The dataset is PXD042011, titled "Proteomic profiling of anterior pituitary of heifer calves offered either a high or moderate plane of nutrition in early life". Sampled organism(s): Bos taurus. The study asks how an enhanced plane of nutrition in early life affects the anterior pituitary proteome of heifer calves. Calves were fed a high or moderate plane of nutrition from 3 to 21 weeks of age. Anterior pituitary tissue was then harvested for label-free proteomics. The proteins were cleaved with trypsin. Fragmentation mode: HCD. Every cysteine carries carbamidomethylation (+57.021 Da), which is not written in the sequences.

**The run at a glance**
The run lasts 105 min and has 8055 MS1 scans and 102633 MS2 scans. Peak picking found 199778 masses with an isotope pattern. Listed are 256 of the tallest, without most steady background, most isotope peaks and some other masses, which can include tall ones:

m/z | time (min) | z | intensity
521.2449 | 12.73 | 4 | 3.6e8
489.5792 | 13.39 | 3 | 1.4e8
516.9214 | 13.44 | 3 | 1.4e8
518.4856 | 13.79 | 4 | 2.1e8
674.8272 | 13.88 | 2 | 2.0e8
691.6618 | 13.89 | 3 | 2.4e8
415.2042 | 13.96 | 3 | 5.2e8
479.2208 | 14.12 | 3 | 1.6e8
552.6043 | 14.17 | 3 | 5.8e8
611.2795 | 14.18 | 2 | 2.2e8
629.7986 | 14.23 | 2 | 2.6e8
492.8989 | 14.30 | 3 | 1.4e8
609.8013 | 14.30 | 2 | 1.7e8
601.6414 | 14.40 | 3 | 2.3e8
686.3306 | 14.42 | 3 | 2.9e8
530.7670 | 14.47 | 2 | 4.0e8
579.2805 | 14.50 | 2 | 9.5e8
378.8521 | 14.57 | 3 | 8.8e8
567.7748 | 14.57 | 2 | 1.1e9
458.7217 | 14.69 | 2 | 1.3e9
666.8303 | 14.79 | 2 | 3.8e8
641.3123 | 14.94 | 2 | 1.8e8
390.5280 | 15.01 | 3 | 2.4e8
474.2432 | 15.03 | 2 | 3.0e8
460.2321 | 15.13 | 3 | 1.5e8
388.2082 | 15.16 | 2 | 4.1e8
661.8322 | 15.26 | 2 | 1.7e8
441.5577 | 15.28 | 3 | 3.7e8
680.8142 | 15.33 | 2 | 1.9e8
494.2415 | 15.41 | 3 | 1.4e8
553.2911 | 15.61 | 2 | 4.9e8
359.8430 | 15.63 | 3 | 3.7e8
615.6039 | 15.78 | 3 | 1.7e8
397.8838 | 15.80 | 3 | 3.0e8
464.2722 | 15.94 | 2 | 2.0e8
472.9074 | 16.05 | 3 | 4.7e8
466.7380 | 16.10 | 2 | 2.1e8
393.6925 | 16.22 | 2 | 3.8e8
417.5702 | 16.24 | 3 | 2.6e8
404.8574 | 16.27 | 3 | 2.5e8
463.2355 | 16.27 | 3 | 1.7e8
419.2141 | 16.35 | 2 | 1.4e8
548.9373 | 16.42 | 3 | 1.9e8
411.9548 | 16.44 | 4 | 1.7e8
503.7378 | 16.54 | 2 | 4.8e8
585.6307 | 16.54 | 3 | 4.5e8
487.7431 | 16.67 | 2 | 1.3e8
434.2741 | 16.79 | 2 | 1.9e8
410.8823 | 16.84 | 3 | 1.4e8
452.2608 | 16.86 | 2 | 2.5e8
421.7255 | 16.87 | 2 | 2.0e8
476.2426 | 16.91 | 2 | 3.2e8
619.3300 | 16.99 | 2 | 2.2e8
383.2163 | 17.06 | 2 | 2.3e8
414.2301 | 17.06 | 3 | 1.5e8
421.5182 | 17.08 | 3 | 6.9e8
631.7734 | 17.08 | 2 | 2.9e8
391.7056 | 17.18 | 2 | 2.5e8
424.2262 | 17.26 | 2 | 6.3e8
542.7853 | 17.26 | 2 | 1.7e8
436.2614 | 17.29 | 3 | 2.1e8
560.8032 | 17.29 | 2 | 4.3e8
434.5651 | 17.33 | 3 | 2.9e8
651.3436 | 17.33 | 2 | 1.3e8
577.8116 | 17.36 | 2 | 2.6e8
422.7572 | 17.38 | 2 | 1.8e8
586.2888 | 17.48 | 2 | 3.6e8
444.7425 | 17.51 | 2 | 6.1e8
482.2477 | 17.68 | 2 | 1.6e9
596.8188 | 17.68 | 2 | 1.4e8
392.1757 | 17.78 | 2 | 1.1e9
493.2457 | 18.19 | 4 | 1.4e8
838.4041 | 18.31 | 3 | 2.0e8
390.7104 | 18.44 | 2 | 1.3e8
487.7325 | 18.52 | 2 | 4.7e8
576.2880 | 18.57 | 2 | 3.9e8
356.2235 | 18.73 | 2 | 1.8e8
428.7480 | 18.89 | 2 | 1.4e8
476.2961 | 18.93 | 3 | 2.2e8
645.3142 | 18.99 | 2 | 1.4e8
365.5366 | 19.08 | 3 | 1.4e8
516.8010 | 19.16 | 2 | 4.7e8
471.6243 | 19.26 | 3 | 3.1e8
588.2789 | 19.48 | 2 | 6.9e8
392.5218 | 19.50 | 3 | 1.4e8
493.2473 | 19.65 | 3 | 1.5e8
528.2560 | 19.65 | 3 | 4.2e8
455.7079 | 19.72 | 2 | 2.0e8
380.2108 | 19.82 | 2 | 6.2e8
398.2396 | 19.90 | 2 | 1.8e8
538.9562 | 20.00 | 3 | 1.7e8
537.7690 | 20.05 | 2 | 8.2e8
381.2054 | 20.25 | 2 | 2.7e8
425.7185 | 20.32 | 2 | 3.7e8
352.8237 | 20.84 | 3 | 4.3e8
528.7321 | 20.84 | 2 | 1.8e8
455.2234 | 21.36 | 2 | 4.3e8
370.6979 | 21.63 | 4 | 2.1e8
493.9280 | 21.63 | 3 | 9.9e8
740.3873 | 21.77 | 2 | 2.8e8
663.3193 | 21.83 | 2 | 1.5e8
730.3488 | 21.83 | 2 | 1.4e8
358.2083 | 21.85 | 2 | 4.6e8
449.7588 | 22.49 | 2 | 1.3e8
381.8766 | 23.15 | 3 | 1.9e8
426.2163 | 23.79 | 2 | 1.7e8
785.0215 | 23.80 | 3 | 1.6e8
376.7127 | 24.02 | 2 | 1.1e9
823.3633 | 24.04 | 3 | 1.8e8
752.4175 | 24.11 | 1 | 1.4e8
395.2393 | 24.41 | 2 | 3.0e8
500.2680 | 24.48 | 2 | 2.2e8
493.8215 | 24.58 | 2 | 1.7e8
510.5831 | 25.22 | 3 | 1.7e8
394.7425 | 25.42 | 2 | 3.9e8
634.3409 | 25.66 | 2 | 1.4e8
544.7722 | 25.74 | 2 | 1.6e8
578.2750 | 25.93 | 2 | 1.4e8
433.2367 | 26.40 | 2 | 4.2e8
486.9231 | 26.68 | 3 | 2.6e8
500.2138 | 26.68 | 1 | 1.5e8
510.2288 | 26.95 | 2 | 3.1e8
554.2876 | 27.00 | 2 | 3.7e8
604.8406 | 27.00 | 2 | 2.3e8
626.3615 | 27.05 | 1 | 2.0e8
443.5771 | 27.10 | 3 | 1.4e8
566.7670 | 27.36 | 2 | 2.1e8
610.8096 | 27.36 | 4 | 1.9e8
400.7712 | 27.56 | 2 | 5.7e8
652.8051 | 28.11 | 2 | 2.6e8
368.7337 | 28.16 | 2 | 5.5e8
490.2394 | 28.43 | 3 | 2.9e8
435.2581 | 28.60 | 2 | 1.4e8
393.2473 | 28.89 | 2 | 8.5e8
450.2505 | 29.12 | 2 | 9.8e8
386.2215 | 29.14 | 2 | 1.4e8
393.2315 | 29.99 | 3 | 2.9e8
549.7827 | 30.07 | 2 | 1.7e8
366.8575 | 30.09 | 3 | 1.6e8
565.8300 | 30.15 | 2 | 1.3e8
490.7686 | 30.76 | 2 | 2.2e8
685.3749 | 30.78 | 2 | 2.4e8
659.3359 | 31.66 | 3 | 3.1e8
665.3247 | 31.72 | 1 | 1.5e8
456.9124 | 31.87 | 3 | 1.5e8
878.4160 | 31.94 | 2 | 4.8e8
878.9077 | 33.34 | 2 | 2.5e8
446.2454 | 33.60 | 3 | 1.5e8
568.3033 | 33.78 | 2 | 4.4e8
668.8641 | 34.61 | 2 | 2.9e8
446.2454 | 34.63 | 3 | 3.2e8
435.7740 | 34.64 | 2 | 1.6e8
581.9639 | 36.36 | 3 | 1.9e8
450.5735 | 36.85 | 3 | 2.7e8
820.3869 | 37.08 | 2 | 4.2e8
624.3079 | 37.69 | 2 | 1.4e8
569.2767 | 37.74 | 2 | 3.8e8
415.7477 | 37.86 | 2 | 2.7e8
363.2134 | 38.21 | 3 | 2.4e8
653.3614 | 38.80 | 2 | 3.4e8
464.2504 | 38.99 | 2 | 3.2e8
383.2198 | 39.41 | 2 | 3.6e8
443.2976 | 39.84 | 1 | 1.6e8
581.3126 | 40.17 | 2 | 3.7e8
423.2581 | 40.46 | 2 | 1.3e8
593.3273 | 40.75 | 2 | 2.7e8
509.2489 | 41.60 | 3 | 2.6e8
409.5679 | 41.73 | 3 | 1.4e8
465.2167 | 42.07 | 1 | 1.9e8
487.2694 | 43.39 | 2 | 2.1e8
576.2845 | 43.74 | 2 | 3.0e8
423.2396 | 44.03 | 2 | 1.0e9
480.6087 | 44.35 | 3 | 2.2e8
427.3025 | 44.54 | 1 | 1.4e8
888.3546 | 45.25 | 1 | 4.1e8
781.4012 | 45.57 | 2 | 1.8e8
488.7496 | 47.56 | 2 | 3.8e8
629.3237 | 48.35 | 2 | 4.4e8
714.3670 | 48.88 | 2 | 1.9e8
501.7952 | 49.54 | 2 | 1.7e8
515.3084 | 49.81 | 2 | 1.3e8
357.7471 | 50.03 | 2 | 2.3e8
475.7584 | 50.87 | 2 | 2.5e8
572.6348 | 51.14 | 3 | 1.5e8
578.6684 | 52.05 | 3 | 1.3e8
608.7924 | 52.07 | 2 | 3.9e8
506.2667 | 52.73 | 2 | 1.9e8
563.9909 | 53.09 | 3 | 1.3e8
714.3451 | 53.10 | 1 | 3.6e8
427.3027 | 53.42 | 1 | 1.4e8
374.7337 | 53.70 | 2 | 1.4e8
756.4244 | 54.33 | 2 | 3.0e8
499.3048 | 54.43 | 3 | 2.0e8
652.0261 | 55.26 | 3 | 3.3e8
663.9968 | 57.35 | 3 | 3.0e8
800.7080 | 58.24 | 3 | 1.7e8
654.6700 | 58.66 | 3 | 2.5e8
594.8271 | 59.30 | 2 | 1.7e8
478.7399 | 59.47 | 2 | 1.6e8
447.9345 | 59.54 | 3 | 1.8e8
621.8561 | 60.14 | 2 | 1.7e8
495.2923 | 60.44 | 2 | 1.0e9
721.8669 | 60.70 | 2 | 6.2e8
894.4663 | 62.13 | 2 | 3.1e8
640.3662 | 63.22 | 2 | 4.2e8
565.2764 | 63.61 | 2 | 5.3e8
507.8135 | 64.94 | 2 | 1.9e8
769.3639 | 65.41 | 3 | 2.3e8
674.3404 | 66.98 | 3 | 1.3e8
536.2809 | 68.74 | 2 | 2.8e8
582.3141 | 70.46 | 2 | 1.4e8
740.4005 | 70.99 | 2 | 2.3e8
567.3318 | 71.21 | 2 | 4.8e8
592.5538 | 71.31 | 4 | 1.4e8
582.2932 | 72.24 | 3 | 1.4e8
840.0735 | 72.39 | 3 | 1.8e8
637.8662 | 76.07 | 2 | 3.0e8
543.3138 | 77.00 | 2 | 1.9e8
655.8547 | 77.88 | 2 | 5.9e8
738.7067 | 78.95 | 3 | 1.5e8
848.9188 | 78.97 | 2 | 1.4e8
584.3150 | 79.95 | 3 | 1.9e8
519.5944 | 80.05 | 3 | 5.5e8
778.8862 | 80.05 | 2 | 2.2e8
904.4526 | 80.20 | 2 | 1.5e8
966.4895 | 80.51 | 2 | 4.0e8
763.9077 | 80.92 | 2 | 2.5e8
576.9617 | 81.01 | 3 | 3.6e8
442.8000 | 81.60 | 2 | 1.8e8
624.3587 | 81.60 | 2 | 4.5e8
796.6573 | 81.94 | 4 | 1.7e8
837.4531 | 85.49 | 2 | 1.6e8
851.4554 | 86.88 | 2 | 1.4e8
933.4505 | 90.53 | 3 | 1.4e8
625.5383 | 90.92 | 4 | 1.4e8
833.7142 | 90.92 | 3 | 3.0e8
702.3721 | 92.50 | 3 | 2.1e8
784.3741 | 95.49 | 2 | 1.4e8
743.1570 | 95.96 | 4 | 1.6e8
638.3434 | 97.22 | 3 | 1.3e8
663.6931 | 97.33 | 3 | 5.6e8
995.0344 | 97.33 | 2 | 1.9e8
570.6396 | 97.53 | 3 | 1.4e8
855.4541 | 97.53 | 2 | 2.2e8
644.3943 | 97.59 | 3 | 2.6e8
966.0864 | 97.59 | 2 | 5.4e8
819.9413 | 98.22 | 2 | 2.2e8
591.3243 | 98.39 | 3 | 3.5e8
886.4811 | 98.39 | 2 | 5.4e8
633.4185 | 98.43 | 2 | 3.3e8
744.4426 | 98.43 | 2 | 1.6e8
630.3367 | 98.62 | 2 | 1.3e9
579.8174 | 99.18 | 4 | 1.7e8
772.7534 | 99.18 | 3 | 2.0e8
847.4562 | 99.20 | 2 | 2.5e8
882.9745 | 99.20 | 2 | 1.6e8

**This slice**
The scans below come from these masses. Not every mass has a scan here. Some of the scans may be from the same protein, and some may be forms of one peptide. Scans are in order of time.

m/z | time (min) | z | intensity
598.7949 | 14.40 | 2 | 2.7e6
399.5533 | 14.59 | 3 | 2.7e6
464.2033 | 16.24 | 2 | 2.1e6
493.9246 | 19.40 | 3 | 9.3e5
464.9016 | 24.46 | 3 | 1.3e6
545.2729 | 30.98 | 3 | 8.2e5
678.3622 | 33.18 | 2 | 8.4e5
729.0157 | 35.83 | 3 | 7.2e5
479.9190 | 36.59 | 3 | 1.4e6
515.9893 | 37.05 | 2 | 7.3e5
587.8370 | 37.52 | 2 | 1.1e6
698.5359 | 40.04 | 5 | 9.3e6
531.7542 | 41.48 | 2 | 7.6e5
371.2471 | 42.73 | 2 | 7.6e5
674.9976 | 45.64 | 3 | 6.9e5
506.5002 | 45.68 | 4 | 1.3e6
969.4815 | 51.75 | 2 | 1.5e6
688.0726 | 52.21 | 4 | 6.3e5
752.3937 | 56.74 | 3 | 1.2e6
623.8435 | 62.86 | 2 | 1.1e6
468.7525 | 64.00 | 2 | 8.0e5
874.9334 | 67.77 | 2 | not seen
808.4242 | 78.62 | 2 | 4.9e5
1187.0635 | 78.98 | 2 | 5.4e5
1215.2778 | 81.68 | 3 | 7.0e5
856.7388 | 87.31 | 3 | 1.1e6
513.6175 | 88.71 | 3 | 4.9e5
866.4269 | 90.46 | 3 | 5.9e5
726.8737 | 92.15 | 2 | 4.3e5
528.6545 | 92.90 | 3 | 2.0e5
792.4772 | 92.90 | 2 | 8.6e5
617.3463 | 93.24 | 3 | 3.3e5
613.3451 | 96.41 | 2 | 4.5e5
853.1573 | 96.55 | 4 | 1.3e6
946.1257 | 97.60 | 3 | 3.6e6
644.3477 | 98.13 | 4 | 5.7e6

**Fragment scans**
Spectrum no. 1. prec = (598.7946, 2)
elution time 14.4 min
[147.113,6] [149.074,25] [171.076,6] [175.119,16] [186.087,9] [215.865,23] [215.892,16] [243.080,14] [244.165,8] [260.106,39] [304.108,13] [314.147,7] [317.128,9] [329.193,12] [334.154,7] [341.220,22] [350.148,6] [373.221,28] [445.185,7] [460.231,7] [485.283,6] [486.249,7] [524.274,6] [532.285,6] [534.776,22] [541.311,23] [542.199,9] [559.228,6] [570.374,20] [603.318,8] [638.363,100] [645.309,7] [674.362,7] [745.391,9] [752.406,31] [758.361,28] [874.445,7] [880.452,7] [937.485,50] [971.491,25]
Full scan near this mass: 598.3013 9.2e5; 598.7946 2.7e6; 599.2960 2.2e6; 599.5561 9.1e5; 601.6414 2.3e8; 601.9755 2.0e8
Assigned peaks: 175.119 -> y1 +R | 373.221 -> y3 +PT | 541.311 -> y5 +PA | 638.363 -> y6 +P | 752.406 -> y7 +N | 937.485 -> y9 +GQ | 260.106 -> b2 +MQ | 317.128 -> b3 +G | 445.185 -> b4 +Q | 559.228 -> b5 +N | 243.080 -> b2-NH3 | 542.199 -> b5-NH3 | 186.087 -> int(QG) | 314.147 -> int(QGQ)
Candidate: MQGQNPPAPTR
Confidence: 99%
Source protein: Cytoskeleton-associated protein 5 (CKAP5, A0AAA9T894)

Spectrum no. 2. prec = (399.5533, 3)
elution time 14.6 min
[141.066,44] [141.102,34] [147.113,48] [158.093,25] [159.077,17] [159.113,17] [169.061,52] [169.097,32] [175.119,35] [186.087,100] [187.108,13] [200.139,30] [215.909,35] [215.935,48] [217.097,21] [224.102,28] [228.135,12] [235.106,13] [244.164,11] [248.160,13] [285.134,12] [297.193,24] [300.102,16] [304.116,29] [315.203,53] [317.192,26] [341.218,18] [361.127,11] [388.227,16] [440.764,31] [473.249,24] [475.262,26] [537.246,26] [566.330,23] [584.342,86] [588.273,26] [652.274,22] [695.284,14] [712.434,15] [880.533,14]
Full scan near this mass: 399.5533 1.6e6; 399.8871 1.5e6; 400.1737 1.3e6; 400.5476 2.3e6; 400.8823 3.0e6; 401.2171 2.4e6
Assigned peaks: 147.113 -> y1 +K | 315.203 -> y3 +PA | 584.342 -> y6 +PTA | 712.434 -> y7 +K | 880.533 -> y9 +PA | 440.764 -> y9 2+ | 186.087 -> b2 +AN | 200.139 -> y2-H2O | 297.193 -> y3-H2O | 566.330 -> y6-H2O | 169.061 -> b2-NH3 | 300.102 -> b3-NH3 | 158.093 -> a2 | 141.102 -> int(PA-CO) | 169.097 -> int(PA)
Candidate: ANMPAKPTAPAK
Confidence: 99%
Source protein: Cytoskeleton-associated protein 5 (CKAP5, A0AAA9T894)

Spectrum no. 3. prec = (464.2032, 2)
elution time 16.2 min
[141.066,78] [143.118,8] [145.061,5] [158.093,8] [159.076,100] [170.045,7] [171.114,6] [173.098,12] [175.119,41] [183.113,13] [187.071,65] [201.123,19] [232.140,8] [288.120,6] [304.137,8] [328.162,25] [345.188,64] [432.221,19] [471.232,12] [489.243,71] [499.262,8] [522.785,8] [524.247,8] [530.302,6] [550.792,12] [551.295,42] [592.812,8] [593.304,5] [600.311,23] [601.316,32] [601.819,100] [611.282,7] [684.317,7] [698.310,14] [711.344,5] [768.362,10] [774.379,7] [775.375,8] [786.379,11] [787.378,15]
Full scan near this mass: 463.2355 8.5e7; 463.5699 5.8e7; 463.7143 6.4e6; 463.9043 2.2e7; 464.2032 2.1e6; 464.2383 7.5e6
Assigned peaks: 175.119 -> y1 +R | 684.317 -> y5 | 187.071 -> b2 +DA | 158.093 -> y1-NH3 | 159.076 -> a2
Candidate: DAGVYSCR
Confidence: 90%
Source protein: non-specific serine/threonine protein kinase (SPEG, G3N022)

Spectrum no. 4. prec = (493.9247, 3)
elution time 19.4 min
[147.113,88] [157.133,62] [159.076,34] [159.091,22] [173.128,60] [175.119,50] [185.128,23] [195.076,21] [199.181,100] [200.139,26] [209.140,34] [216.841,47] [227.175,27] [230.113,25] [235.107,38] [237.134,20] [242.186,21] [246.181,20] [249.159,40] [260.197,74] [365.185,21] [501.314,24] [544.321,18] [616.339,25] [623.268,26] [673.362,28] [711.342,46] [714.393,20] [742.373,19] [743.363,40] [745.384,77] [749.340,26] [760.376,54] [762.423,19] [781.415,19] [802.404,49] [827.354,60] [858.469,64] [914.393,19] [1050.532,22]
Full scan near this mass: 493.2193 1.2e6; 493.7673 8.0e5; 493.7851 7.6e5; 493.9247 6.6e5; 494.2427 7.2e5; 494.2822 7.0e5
Assigned peaks: 147.113 -> y1 +K | 762.423 -> y6 | 1050.532 -> y9 +SSN | 230.113 -> b2 +TQ | 200.139 -> y3-NH3 2+ | 858.469 -> y7-H2O
Candidate: TQSISSNTNMLRK
Confidence: 90%
Source protein: Cytoskeleton-associated protein 5 (CKAP5, A0AAA9T894)

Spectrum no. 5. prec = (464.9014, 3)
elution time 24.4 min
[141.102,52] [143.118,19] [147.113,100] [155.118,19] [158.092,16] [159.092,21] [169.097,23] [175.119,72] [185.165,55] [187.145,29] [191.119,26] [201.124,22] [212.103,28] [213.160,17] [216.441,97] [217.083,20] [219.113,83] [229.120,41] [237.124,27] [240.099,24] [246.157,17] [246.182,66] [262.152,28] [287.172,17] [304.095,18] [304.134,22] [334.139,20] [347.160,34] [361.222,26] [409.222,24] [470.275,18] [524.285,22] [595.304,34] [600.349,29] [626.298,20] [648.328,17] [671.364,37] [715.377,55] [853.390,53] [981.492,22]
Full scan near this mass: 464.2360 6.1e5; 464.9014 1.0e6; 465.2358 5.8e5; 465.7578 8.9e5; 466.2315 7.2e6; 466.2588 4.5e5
Assigned peaks: 175.119 -> y1 +R | 246.157 -> y2 +A | 409.222 -> y3 +Y | 595.304 -> y4 +W | 853.390 -> y6 +EE | 981.492 -> y7 +K | 648.328 -> y11 2+ | 169.097 -> b2 +PA | 158.092 -> y1-NH3 | 262.152 -> b6-NH3 2+ | 141.102 -> a2 | 159.092 -> imm W
Candidate: PASGVKEEWYAR
Confidence: 99%
Source protein: General transcription factor II-I (GTF2I, A7MB80)

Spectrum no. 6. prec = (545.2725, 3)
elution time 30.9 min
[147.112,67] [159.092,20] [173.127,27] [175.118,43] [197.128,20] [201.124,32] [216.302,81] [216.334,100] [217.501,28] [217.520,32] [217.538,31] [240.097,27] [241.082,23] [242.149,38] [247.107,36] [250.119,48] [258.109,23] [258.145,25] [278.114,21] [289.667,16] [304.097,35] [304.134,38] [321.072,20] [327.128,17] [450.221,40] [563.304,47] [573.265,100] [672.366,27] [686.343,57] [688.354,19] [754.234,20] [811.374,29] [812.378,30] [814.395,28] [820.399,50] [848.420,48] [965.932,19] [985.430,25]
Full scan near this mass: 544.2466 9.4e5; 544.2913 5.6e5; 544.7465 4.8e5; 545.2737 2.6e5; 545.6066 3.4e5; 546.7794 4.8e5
Assigned peaks: 147.112 -> y1 +K | 450.221 -> y4 +SSE | 563.304 -> y5 +L | 820.399 -> y7 +EQ | 573.265 -> b5 | 686.343 -> b6 +L | 814.395 -> b7 +Q | 258.145 -> y2-H2O
Candidate: DRATELQEQLSSEK
Confidence: 90%
Source protein: A-kinase anchoring protein 9 (AKAP9, A0A3Q1MK49)

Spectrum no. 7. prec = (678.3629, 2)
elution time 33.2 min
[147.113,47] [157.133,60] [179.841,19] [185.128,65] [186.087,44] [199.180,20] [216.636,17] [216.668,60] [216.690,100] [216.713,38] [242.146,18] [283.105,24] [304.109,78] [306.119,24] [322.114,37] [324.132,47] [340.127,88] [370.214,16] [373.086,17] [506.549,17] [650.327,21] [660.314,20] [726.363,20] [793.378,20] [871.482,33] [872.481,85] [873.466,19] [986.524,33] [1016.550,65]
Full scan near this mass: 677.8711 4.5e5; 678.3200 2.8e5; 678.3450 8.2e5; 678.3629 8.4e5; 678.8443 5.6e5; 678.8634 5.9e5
Assigned peaks: 872.481 -> y7 | 986.524 -> y8 +N | 185.128 -> b2 +AL | 242.146 -> b3 +G | 370.214 -> b4 +Q | 726.363 -> y6-H2O | 1016.550 -> b10-H2O | 157.133 -> a2
Candidate: ALGQNKSHTPFR
Confidence: 65%
Source protein: Kinesin-like protein KIF2B (KIF2B, A6H750), if the peptide is right

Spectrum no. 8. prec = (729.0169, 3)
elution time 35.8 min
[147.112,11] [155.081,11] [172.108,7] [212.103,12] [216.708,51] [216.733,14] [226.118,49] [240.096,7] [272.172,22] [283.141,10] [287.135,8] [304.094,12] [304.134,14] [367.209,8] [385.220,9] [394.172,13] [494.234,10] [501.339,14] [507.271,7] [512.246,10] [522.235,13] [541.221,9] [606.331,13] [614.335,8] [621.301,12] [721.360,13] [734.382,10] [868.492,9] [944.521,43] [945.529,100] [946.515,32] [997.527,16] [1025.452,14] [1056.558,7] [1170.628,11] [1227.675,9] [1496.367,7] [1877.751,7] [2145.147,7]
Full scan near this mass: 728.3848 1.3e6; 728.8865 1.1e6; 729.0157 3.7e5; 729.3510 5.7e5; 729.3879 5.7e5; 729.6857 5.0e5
Assigned peaks: 147.112 -> y1 +K | 385.220 -> y3 +HT | 868.492 -> y7 | 997.527 -> y8 +E | 507.271 -> b4 | 606.331 -> b5 +V | 721.360 -> b6 +D | 1025.452 -> b9 +CSG | 367.209 -> y3-H2O
Candidate: HIQQVDCSGYELEQLHTK
Confidence: 90%
Source protein: Nuclear pore complex protein Nup98-Nup96 (NUP98, E1BCV4)

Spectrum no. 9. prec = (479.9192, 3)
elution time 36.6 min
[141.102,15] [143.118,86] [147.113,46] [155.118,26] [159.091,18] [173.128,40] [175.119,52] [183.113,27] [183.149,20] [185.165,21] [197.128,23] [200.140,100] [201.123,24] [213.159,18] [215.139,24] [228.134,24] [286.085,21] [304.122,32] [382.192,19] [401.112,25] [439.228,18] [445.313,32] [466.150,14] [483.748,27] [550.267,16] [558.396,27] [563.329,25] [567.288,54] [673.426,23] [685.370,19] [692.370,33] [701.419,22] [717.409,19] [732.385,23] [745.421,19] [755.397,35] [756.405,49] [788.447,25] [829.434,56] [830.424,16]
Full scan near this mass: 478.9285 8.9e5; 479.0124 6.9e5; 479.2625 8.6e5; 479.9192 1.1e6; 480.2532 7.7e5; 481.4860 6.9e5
Assigned peaks: 175.119 -> y1 +R | 563.329 -> y4 +FLQ | 692.370 -> y5 +E | 829.434 -> y6 +H | 483.748 -> y7 2+ +H | 228.134 -> b2 +NL | 200.140 -> a2 | 382.192 -> int(MLH)
Candidate: NLMLHHEFLQR
Confidence: 99%
Source protein: Complement component C8 beta chain (C8B, F1N102)

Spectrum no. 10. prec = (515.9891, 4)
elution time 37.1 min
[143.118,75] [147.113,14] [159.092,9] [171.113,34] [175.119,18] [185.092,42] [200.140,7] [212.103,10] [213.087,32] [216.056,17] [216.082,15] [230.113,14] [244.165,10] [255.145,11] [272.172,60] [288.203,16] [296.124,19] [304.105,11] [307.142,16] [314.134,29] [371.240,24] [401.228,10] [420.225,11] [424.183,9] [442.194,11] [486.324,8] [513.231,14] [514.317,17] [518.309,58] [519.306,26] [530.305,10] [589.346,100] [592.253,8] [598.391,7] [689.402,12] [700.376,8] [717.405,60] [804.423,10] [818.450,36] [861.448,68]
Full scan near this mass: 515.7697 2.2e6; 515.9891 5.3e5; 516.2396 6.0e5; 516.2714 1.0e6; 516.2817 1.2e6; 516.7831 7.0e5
Assigned peaks: 147.113 -> y1 +K | 592.253 -> y6 | 401.228 -> b3 +RIM | 514.317 -> b4 +L | 200.140 -> y2-H2O | 486.324 -> a4
Candidate: RIMLFTNEDDPHGDDSAK
Confidence: 25%
Source protein: X-ray repair cross-complementing protein 6 (XRCC6, F1MMD5), if the peptide is right
Probably mixed in: DPTQAFVPR (2+, m/z 515.77): 175.119 -> y1 | 213.087 -> b2 | 272.172 -> y2 | 314.134 -> b3 | 371.240 -> y3 | 442.194 -> b4 | 513.231 -> b5 | 518.309 -> y4 | 589.346 -> y5 | 717.405 -> y6 | 818.450 -> y7

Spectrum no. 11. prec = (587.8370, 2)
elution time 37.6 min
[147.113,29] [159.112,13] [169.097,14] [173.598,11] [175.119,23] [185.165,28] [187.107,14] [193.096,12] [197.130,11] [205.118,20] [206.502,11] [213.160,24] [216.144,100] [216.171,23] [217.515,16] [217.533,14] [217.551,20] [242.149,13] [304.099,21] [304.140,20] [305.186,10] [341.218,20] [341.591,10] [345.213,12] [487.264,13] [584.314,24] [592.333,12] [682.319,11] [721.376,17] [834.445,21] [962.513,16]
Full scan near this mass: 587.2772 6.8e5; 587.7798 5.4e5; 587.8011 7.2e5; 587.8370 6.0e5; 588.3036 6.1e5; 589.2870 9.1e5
Assigned peaks: 147.113 -> y1 +K | 305.186 -> y3 +SA | 592.333 -> y6 +STV | 721.376 -> y7 +E | 834.445 -> y8 +L | 962.513 -> y9 +Q | 213.160 -> b2 +VL | 341.218 -> b3 +Q | 185.165 -> a2
Candidate: VLQLESTVSAK
Confidence: 99%
Source protein: A-kinase anchoring protein 9 (AKAP9, A0A3Q1MK49)

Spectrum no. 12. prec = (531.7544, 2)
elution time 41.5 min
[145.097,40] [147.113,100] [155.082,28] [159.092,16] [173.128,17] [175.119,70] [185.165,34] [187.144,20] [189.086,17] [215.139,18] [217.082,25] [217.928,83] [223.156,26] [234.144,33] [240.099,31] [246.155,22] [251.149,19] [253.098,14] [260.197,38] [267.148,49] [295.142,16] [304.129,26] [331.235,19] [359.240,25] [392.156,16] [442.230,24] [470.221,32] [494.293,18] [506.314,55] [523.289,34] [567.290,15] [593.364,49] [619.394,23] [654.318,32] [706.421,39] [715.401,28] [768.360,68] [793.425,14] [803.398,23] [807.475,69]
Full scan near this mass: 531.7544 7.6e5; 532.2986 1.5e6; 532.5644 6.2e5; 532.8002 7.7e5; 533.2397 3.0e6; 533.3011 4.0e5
Assigned peaks: 175.119 -> y1 +R | 246.155 -> y2 +A | 567.290 -> y5 +SSF | 654.318 -> y6 +S | 768.360 -> y7 +N | 295.142 -> b2 +FF | 392.156 -> b3-NH3 | 267.148 -> a2
Candidate: FFNSSSFAR
Confidence: 99%
Source protein: ITPR interacting domain containing 2 (ITPRID2, A0A3Q1LNI4)

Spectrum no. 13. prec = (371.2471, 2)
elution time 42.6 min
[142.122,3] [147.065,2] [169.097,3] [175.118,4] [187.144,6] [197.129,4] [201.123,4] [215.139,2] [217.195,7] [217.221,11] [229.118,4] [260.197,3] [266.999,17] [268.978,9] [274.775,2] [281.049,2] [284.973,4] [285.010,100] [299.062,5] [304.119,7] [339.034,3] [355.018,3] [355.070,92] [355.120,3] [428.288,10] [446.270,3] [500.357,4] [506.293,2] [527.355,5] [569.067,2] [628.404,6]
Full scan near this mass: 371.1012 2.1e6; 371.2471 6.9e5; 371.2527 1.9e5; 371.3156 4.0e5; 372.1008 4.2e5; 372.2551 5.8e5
Assigned peaks: 260.197 -> y2 +LK | 428.288 -> y4 +PA | 527.355 -> y5 +V | 628.404 -> y6 +T | 215.139 -> b2 +LT | 197.129 -> b2-H2O | 187.144 -> a2
Candidate: LTVPALK
Confidence: 90%
Source protein: X-ray repair cross-complementing protein 6 (XRCC6, F1MMD5)

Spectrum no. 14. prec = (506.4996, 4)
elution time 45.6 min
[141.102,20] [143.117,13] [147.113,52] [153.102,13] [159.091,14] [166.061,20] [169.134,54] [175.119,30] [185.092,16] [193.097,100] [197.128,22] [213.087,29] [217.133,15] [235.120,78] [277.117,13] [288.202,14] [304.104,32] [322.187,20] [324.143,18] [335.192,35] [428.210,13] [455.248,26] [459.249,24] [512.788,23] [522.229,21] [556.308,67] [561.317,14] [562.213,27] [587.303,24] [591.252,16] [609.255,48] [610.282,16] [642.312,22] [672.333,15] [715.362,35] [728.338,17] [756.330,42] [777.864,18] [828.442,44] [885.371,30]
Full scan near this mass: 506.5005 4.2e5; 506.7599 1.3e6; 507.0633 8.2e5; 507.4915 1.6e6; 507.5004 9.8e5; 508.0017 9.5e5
Assigned peaks: 175.119 -> y1 +R | 322.187 -> y2 +F | 459.249 -> y3 +H | 587.303 -> y4 +Q | 715.362 -> y5 +Q | 828.442 -> y6 +L | 512.788 -> y8 2+ +PV | 522.229 -> b4 | 609.255 -> b5 +S | 756.330 -> b6 +F | 885.371 -> b7 +E | 591.252 -> b5-H2O | 728.338 -> a6
Candidate: YRSDSFENPVLQQHFR
Confidence: 99%
Source protein: X-ray repair cross-complementing protein 6 (XRCC6, F1MMD5)

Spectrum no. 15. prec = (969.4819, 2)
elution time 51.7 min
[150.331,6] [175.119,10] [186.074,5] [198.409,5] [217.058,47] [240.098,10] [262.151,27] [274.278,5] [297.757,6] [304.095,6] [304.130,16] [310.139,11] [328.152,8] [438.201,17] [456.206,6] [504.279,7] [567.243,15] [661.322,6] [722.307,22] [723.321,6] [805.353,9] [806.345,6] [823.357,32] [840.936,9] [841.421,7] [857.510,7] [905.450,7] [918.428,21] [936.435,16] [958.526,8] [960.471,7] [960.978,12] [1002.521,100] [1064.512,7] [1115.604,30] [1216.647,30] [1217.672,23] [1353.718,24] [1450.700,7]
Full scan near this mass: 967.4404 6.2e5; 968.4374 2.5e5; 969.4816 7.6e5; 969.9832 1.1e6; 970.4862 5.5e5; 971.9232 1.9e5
Assigned peaks: 175.119 -> y1 +R | 262.151 -> y2 +S | 504.279 -> y4 +LE | 1002.521 -> y9 | 1115.604 -> y10 +L | 1216.647 -> y11 +T | 1353.718 -> y12 +H | 840.936 -> y15 2+ +PTE | 456.206 -> b4 | 722.307 -> b6 +EH | 823.357 -> b7 +T | 936.435 -> b8 +L | 240.098 -> b2-H2O | 438.201 -> b4-H2O | 567.243 -> b5-H2O | 805.353 -> b7-H2O | 806.345 -> b7-NH3 | 918.428 -> b8-H2O | 960.471 -> prec-H2O 2+ | 960.978 -> prec-NH3 2+ | 310.139 -> int(PTE-H2O) | 328.152 -> int(PTE)
Candidate: (ac)-TNPTEHTLPSNSILESR
Confidence: 99%
Source protein: Plasma membrane calcium-transporting ATPase 4 (ATP2B4, D3K0R6)

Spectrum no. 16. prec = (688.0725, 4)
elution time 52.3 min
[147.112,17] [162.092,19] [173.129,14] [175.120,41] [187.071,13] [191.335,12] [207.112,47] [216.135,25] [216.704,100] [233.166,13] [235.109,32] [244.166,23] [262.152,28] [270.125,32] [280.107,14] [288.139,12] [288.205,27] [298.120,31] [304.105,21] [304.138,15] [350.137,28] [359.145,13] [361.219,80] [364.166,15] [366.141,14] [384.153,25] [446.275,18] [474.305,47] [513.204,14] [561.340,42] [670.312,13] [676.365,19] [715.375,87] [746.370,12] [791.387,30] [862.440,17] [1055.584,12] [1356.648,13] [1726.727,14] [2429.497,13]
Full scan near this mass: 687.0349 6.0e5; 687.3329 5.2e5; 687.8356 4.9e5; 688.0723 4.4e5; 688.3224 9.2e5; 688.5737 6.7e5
Assigned peaks: 175.120 -> y1 +R | 262.152 -> y2 +S | 361.219 -> y3 +V | 474.305 -> y4 +L | 561.340 -> y5 +S | 676.365 -> y6 +D | 791.387 -> y7 +D | 235.109 -> b2 +FS | 364.166 -> b3-H2O | 207.112 -> a2
Candidate: FSFLSKPVDENHQQDGEDDSLVSR
Confidence: 90%
Source protein: Nuclear pore complex protein Nup98-Nup96 (NUP98, E1BCV4)

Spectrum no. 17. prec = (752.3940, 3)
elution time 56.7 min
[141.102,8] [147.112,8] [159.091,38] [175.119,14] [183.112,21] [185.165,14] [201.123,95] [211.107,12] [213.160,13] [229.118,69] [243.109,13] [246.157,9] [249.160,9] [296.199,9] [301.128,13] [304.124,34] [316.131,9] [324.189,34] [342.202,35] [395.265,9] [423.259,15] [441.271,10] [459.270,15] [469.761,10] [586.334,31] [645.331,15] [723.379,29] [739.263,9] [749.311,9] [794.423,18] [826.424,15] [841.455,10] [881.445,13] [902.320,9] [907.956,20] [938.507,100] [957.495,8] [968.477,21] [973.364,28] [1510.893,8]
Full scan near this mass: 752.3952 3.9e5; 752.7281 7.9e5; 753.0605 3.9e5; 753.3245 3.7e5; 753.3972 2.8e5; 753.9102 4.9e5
Assigned peaks: 175.119 -> y1 +R | 459.270 -> y4 +GLN | 645.331 -> y6 +GE | 841.455 -> y8 +PV | 938.507 -> y9 +P | 469.761 -> y9 2+ | 826.424 -> y15 2+ | 907.956 -> y16 2+ +Y | 957.495 -> y17 2+ +V | 229.118 -> b2 +EV | 342.202 -> b3 +I | 441.271 -> b4 +V | 211.107 -> b2-H2O | 324.189 -> b3-H2O | 423.259 -> b4-H2O | 201.123 -> a2 | 185.165 -> int(VI-CO) | 213.160 -> int(VI) | 243.109 -> int(NQ)
Candidate: EVIVYLDDNQKPPVGEGLNR
Confidence: 90%
Source protein: Nuclear pore complex protein Nup98-Nup96 (NUP98, E1BCV4)

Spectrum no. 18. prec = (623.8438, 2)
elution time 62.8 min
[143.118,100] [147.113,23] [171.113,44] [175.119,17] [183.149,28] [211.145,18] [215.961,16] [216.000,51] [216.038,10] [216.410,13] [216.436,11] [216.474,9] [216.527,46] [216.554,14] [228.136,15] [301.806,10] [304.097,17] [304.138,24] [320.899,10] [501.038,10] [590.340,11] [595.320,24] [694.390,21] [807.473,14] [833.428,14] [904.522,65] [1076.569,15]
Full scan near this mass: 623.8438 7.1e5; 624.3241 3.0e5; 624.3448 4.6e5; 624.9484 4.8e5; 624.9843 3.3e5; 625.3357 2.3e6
Assigned peaks: 175.119 -> y1 +R | 595.320 -> y5 | 694.390 -> y6 +V | 807.473 -> y7 +L | 904.522 -> y8 +P | 1076.569 -> y10 +GD | 171.113 -> b2 +GI | 228.136 -> b3 +G | 143.118 -> a2 | 183.149 -> int(PL-CO) | 211.145 -> int(PL)
Candidate: GIGDPLVSVYAR
Confidence: 99%
Source protein: VPS35 endosomal protein-sorting factor-like (VPS35L, A0ABI0NJF3)

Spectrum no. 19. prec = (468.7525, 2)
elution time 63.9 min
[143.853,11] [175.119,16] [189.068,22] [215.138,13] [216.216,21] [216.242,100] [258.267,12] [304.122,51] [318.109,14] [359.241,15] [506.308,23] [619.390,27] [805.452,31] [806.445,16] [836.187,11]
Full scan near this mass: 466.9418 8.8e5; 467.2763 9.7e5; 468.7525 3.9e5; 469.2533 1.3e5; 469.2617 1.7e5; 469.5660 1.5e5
Assigned peaks: 175.119 -> y1 +R | 359.241 -> y3 +AL | 506.308 -> y4 +F | 619.390 -> y5 +L | 805.452 -> y7 +GE | 189.068 -> b2 +MG | 318.109 -> b3 +E
Candidate: MGELFALR
Confidence: 99%
Source protein: Required for meiotic nuclear division 1 homolog (RMND1, F1MS81)

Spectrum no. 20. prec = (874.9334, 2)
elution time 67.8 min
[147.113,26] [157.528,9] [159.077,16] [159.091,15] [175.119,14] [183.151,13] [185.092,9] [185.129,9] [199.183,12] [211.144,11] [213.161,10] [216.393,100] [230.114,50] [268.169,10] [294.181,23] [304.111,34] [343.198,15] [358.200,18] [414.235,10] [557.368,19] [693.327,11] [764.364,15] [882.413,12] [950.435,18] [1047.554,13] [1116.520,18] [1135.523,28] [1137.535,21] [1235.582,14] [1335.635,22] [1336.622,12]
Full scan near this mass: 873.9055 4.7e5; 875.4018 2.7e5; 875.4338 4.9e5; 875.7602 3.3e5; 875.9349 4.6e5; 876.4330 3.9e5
Assigned peaks: 147.113 -> y1 +K | 693.327 -> y6 | 764.364 -> y7 +A | 950.435 -> y8 +W | 1135.523 -> y10 +NA | 1335.635 -> y12 +TV | 159.077 -> b2 +SA | 230.114 -> b3 +A | 343.198 -> b4 +L | 414.235 -> b5 +A | 159.091 -> imm W
Candidate: SAALATVNAWAEQTGMK
Confidence: 99%
Source protein: Cytoskeleton-associated protein 5 (CKAP5, A0AAA9T894)

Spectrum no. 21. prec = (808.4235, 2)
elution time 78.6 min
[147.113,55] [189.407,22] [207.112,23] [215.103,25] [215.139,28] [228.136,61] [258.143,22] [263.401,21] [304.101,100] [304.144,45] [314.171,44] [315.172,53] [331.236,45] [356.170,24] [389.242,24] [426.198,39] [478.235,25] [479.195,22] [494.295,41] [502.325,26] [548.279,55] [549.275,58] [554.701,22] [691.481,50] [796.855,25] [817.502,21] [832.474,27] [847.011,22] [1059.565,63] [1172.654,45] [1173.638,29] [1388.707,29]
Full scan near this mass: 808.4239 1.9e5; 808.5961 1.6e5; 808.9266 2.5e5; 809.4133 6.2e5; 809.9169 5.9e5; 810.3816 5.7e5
Assigned peaks: 147.113 -> y1 +K | 389.242 -> y3 +LE | 502.325 -> y4 +I | 1059.565 -> y9 | 1172.654 -> y10 +L | 1388.707 -> y12 +SE | 228.136 -> b2 +LN | 315.172 -> b3 +S | 258.143 -> y2-H2O | 426.198 -> b4-H2O
Candidate: LNSELDLDDVILEK
Confidence: 99%
Source protein: Required for meiotic nuclear division 1 homolog (RMND1, F1MS81)

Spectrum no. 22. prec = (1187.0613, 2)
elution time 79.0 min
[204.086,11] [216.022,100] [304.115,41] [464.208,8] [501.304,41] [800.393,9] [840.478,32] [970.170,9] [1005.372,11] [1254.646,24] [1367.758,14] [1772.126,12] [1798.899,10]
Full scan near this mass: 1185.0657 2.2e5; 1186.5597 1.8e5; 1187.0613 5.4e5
Assigned peaks: 501.304 -> y5 | 840.478 -> y8 +PLE | 1254.646 -> y12 | 1367.758 -> y13 +L | 1005.372 -> b10
Candidate: MGDEGGESELLGEDLPLEPSVAK picked at isotope +1
Confidence: 60%
Source protein: C-Jun-amino-terminal kinase-interacting protein 4 (SPAG9, A0A3Q1NAH5), if the peptide is right

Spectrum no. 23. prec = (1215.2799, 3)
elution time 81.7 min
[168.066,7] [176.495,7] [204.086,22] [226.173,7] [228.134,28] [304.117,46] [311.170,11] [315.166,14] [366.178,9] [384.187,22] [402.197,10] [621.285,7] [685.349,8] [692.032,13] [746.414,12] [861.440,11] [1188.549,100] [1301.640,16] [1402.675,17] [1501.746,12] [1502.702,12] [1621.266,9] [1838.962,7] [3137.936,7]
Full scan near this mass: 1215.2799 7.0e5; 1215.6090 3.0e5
Assigned peaks: 746.414 -> y6 | 861.440 -> y7 +D | 1188.549 -> y10 +PDD | 1301.640 -> y11 +I | 1402.675 -> y12 +T | 1501.746 -> y13 +V | 228.134 -> b2 +IN | 315.166 -> b3 +S | 402.197 -> b4 +S | 685.349 -> b7 +PSV | 1838.962 -> y16-NH3 | 384.187 -> b4-H2O
Candidate: INSSPSVNTTASGVEDLNIIQVTIPDDDNERLSK picked at isotope +2
Confidence: 90%
Source protein: General transcription factor II-I (GTF2I, A7MB80)

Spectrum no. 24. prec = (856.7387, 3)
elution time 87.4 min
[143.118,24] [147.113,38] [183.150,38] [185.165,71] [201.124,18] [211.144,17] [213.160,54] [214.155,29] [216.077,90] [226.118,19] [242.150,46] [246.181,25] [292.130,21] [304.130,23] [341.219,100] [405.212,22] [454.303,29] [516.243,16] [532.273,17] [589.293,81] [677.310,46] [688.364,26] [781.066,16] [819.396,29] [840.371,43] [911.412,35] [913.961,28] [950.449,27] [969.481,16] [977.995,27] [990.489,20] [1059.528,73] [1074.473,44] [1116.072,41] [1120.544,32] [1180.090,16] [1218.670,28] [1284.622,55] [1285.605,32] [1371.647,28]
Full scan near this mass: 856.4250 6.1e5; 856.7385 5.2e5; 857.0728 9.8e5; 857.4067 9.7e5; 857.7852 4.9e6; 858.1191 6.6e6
Assigned peaks: 147.113 -> y1 +K | 677.310 -> y6 | 840.371 -> y7 +Y | 911.412 -> y8 +A | 1074.473 -> y9 +Y | 1284.622 -> y11 +PI | 990.489 -> b10
Candidate: SAMSVQSSLVMYPIYAYGSEEQK
Confidence: 90%
Source protein: Glutaryl-CoA dehydrogenase, mitochondrial (GCDH, Q2KHZ9)

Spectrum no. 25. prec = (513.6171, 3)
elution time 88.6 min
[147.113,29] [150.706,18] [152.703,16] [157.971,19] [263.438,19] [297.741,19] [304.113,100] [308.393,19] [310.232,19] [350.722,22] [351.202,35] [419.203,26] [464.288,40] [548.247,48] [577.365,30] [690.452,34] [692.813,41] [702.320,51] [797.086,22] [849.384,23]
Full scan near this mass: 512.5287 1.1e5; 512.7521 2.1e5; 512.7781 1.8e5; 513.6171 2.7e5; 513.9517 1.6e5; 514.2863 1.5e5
Assigned peaks: 147.113 -> y1 +K | 351.202 -> y3 +GF | 464.288 -> y4 +I | 577.365 -> y5 +L | 690.452 -> y6 +I | 419.203 -> b3 +RFD | 548.247 -> b4 +E | 702.320 -> b6 +PG | 849.384 -> b7 +F
Candidate: RFDEPGFILIGFK
Confidence: 99%
Source protein: X-ray repair cross-complementing protein 6 (XRCC6, F1MMD5)

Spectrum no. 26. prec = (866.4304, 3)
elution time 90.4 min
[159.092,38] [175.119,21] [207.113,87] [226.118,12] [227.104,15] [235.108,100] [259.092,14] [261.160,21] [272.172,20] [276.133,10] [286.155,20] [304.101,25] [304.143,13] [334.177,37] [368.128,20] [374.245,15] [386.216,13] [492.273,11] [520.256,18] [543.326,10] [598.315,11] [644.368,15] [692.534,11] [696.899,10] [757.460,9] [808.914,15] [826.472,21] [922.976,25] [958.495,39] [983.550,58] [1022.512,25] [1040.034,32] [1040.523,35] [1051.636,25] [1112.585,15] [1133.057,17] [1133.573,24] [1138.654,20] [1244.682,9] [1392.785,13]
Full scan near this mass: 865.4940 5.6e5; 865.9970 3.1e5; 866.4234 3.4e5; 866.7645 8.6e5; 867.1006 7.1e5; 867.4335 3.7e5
Assigned peaks: 175.119 -> y1 +R | 272.172 -> y2 +P | 543.326 -> y5 +ASL | 644.368 -> y6 +T | 757.460 -> y7 +L | 983.550 -> y9 +PE | 492.273 -> y9 2+ | 1112.585 -> y10 +E | 598.315 -> b6 | 1040.523 -> b10 | 1133.057 -> y21-NH3 2+ | 1022.512 -> b10-H2O
Candidate: QADVALLEEAADEEEPELTASLPR picked at isotope +1
Confidence: 90%
Source protein: E3 ubiquitin-protein ligase TRIM32 (TRIM32, F6RLZ6)

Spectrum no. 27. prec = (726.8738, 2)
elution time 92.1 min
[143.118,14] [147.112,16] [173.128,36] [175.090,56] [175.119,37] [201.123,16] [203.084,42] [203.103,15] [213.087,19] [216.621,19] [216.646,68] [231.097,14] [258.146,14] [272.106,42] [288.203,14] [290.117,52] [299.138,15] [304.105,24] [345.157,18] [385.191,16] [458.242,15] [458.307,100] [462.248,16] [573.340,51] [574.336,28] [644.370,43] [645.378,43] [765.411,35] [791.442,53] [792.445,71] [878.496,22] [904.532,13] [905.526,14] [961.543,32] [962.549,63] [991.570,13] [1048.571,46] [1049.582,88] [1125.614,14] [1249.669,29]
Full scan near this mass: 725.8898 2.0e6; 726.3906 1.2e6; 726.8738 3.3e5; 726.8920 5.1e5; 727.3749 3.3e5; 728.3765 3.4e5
Assigned peaks: 147.112 -> y1 +K | 765.411 -> y7 | 878.496 -> y8 +L | 991.570 -> y9 +L | 231.097 -> b2 +TE | 213.087 -> b2-H2O | 203.103 -> a2
Candidate: TECALLGFVSDLK
Confidence: 90%
Source protein: Plasma membrane calcium-transporting ATPase 4 (ATP2B4, D3K0R6)

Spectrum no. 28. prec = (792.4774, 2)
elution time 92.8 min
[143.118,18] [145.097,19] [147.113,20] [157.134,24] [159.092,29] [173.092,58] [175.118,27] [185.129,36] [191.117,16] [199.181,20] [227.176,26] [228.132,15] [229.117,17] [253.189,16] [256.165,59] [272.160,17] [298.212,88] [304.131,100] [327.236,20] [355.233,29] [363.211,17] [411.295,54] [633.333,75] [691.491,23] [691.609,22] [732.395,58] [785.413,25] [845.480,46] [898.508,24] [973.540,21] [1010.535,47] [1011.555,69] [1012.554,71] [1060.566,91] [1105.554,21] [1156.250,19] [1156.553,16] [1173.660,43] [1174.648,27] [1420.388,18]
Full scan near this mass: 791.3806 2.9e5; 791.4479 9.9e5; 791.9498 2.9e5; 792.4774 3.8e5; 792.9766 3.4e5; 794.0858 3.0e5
Assigned peaks: 175.118 -> y1 +R | 633.333 -> y6 | 732.395 -> y7 +V | 845.480 -> y8 +L | 973.540 -> y9 +Q | 1060.566 -> y10 +S | 1173.660 -> y11 +L | 185.129 -> b2 +LA | 298.212 -> b3 +L | 411.295 -> b4 +L | 157.134 -> a2
Candidate: LALLLSQLVGSQSVR
Confidence: 99%
Source protein: Nuclear pore complex protein Nup98-Nup96 (NUP98, E1BCV4)

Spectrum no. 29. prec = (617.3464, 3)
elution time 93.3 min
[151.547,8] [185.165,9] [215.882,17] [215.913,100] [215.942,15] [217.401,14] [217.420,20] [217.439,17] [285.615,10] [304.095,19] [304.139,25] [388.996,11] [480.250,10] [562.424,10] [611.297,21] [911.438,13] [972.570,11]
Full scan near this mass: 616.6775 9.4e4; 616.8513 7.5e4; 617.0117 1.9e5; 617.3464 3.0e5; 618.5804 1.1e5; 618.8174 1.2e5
Assigned peaks: 480.250 -> y4 | 611.297 -> y5 +M | 911.438 -> y8 +NSV
Candidate: KLGNNALLLNSVMSAFR picked at isotope +2
Confidence: 60%
Source protein: VPS35 endosomal protein-sorting factor-like (VPS35L, A0ABI0NJF3), if the peptide is right

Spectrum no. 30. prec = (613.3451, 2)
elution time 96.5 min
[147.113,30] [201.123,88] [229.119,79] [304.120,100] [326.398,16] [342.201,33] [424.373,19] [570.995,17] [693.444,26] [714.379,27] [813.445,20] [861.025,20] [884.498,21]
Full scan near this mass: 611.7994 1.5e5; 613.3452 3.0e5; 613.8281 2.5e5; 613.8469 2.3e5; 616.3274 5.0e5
Assigned peaks: 147.113 -> y1 +K | 714.379 -> y6 | 813.445 -> y7 +V | 884.498 -> y8 +A | 229.119 -> b2 +DL | 342.201 -> b3 +L | 201.123 -> a2
Candidate: DLLAVVFYGTK
Confidence: 99%
Source protein: X-ray repair cross-complementing protein 6 (XRCC6, F1MMD5)

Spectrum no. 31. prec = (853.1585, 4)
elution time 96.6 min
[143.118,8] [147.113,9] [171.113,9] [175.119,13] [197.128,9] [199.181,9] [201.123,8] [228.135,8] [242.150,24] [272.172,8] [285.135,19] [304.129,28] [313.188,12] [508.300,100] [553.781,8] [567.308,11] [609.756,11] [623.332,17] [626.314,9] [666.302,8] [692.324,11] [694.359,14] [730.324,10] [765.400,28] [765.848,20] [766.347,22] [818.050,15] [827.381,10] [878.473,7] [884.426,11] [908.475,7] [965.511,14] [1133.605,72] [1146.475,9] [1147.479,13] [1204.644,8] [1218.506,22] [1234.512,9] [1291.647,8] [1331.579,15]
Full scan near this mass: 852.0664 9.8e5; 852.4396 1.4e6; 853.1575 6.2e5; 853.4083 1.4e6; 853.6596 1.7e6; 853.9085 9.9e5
Assigned peaks: 175.119 -> y1 +R | 508.300 -> y4 +PHV | 623.332 -> y5 +D | 694.359 -> y6 +A | 765.400 -> y7 +A | 878.473 -> y8 +L | 965.511 -> y9 +S | 1133.605 -> y11 +PA | 567.308 -> y11 2+ | 1204.644 -> y12 +A | 827.381 -> y16 2+ | 1147.479 -> b9 | 1218.506 -> b10 +A | 609.756 -> b10 2+ | 1331.579 -> b11 +L | 666.302 -> b11 2+ | 730.324 -> b12 2+ +Q | 765.848 -> b13 2+ +A | 201.123 -> a2 | 228.135 -> int(NL) | 242.150 -> int(LQ) | 313.188 -> int(ALQ) | 766.347 -> b13 2+ M+1
Candidate: LDNLHSCFCALQALIDSCSAPASLAADPHVR
Confidence: 99%
Source protein: Aspartyl aminopeptidase (DNPEP, Q2HJH1)

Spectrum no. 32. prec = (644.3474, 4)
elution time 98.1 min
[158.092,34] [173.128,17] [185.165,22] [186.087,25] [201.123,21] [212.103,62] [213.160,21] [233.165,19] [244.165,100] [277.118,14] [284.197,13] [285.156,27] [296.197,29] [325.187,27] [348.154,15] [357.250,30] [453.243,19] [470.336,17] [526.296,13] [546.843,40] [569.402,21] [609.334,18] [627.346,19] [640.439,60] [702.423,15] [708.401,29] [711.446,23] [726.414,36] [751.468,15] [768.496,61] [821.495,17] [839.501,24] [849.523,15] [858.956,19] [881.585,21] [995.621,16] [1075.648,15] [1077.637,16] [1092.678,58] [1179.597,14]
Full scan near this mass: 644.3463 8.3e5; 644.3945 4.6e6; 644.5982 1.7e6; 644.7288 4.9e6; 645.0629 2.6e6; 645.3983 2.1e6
Assigned peaks: 711.446 -> y6 | 1179.597 -> y10 | 858.956 -> y15 2+ | 186.087 -> b2 +NA | 285.156 -> b3 +V | 158.092 -> a2
Candidate: NAVLFEAISLVTHHDSEPNLLVR
Confidence: 60%
Source protein: AP-2 complex subunit alpha-2 (AP2A2, Q0VCK5), if the peptide is right
Probably mixed in: VTIAQGGVLPNIQAVLLPK (3+, m/z 644.39): 201.123 -> b2 | 244.165 -> y2 | 357.250 -> y3 | 470.336 -> y4 | 569.402 -> y5 | 627.346 -> b7 | 640.439 -> y6 | 726.414 -> b8 | 768.496 -> y7 | 839.501 -> b9 | 881.585 -> y8 | 995.621 -> y9 | 1092.678 -> y10

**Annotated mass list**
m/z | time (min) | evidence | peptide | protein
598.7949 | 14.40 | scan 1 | MQGQNPPAPTR | CKAP5
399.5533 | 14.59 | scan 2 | ANMPAKPTAPAK | CKAP5
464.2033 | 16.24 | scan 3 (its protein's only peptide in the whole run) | DAGVYSCR | SPEG (rests on one peptide)
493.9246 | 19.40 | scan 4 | TQSISSNTNMLRK | CKAP5
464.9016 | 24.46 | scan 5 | PASGVKEEWYAR | GTF2I
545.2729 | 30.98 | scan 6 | DRATELQEQLSSEK | AKAP9
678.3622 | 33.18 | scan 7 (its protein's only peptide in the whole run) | ALGQNKSHTPFR (uncertain) | KIF2B, if the peptide is right (rests on one peptide)
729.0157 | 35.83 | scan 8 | HIQQVDCSGYELEQLHTK | NUP98
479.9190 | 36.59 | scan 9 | NLMLHHEFLQR | C8B
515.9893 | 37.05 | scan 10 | RIMLFTNEDDPHGDDSAK (only a guess) | XRCC6, if the peptide is right
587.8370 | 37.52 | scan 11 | VLQLESTVSAK | AKAP9
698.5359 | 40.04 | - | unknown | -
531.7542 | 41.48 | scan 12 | FFNSSSFAR | ITPRID2
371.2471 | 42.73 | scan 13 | LTVPALK | XRCC6
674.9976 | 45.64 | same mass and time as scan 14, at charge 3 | YRSDSFENPVLQQHFR | XRCC6
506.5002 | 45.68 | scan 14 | YRSDSFENPVLQQHFR | XRCC6
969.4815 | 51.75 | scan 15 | (ac)-TNPTEHTLPSNSILESR | ATP2B4
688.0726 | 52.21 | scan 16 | FSFLSKPVDENHQQDGEDDSLVSR | NUP98
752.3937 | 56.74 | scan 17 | EVIVYLDDNQKPPVGEGLNR | NUP98
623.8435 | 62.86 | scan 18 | GIGDPLVSVYAR | VPS35L
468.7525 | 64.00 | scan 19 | MGELFALR | RMND1
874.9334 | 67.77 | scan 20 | SAALATVNAWAEQTGMK | CKAP5
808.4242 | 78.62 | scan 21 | LNSELDLDDVILEK | RMND1
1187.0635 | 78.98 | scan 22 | MGDEGGESELLGEDLPLEPSVAK picked at isotope +1 (uncertain) | SPAG9, if the peptide is right
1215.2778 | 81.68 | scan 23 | INSSPSVNTTASGVEDLNIIQVTIPDDDNERLSK picked at isotope +2 | GTF2I
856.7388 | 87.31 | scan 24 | SAMSVQSSLVMYPIYAYGSEEQK | GCDH
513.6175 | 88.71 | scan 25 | RFDEPGFILIGFK | XRCC6
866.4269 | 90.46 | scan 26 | QADVALLEEAADEEEPELTASLPR picked at isotope +1 | TRIM32
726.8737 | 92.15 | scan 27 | TECALLGFVSDLK | ATP2B4
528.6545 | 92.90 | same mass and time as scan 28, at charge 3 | LALLLSQLVGSQSVR | NUP98
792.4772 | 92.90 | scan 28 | LALLLSQLVGSQSVR | NUP98
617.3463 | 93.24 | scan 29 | KLGNNALLLNSVMSAFR picked at isotope +2 (uncertain) | VPS35L, if the peptide is right
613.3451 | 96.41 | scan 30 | DLLAVVFYGTK | XRCC6
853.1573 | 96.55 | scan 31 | LDNLHSCFCALQALIDSCSAPASLAADPHVR | DNPEP
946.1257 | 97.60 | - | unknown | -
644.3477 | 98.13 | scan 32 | NAVLFEAISLVTHHDSEPNLLVR (uncertain) | AP2A2, if the peptide is right

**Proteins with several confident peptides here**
- Scans 1, 2, 4 and 20: 4 peptides of Cytoskeleton-associated protein 5 (CKAP5, A0AAA9T894). These scans cover residues 812-822, 959-975, 1078-1089 and 1442-1454 of its 2031 residues.
- Scans 5 and 23: 2 peptides of General transcription factor II-I (GTF2I, A7MB80). These scans cover residues 430-441 and 808-841 of its 978 residues.
- Scans 6 and 11: 2 peptides of A-kinase anchoring protein 9 (AKAP9, A0A3Q1MK49). These scans cover residues 2643-2653 and 3289-3302 of its 4049 residues.
- Scans 8, 16, 17 and 28: 4 peptides of Nuclear pore complex protein Nup98-Nup96 (NUP98, E1BCV4). These scans cover residues 616-639, 780-799, 1340-1354 and 1687-1704 of its 1799 residues.
- Scans 13, 14, 25 and 30: 4 peptides of X-ray repair cross-complementing protein 6 (XRCC6, F1MMD5). These scans cover residues 129-139, 386-398, 520-535 and 623-629 of its 657 residues. Scan 10 may belong here too.
- Scans 15 and 27: 2 peptides of Plasma membrane calcium-transporting ATPase 4 (ATP2B4, D3K0R6). These scans cover residues 2-18 and 535-547 of its 1207 residues.
- Scans 19 and 21: 2 peptides of Required for meiotic nuclear division 1 homolog (RMND1, F1MS81). These scans cover residues 290-303 and 354-361 of its 453 residues.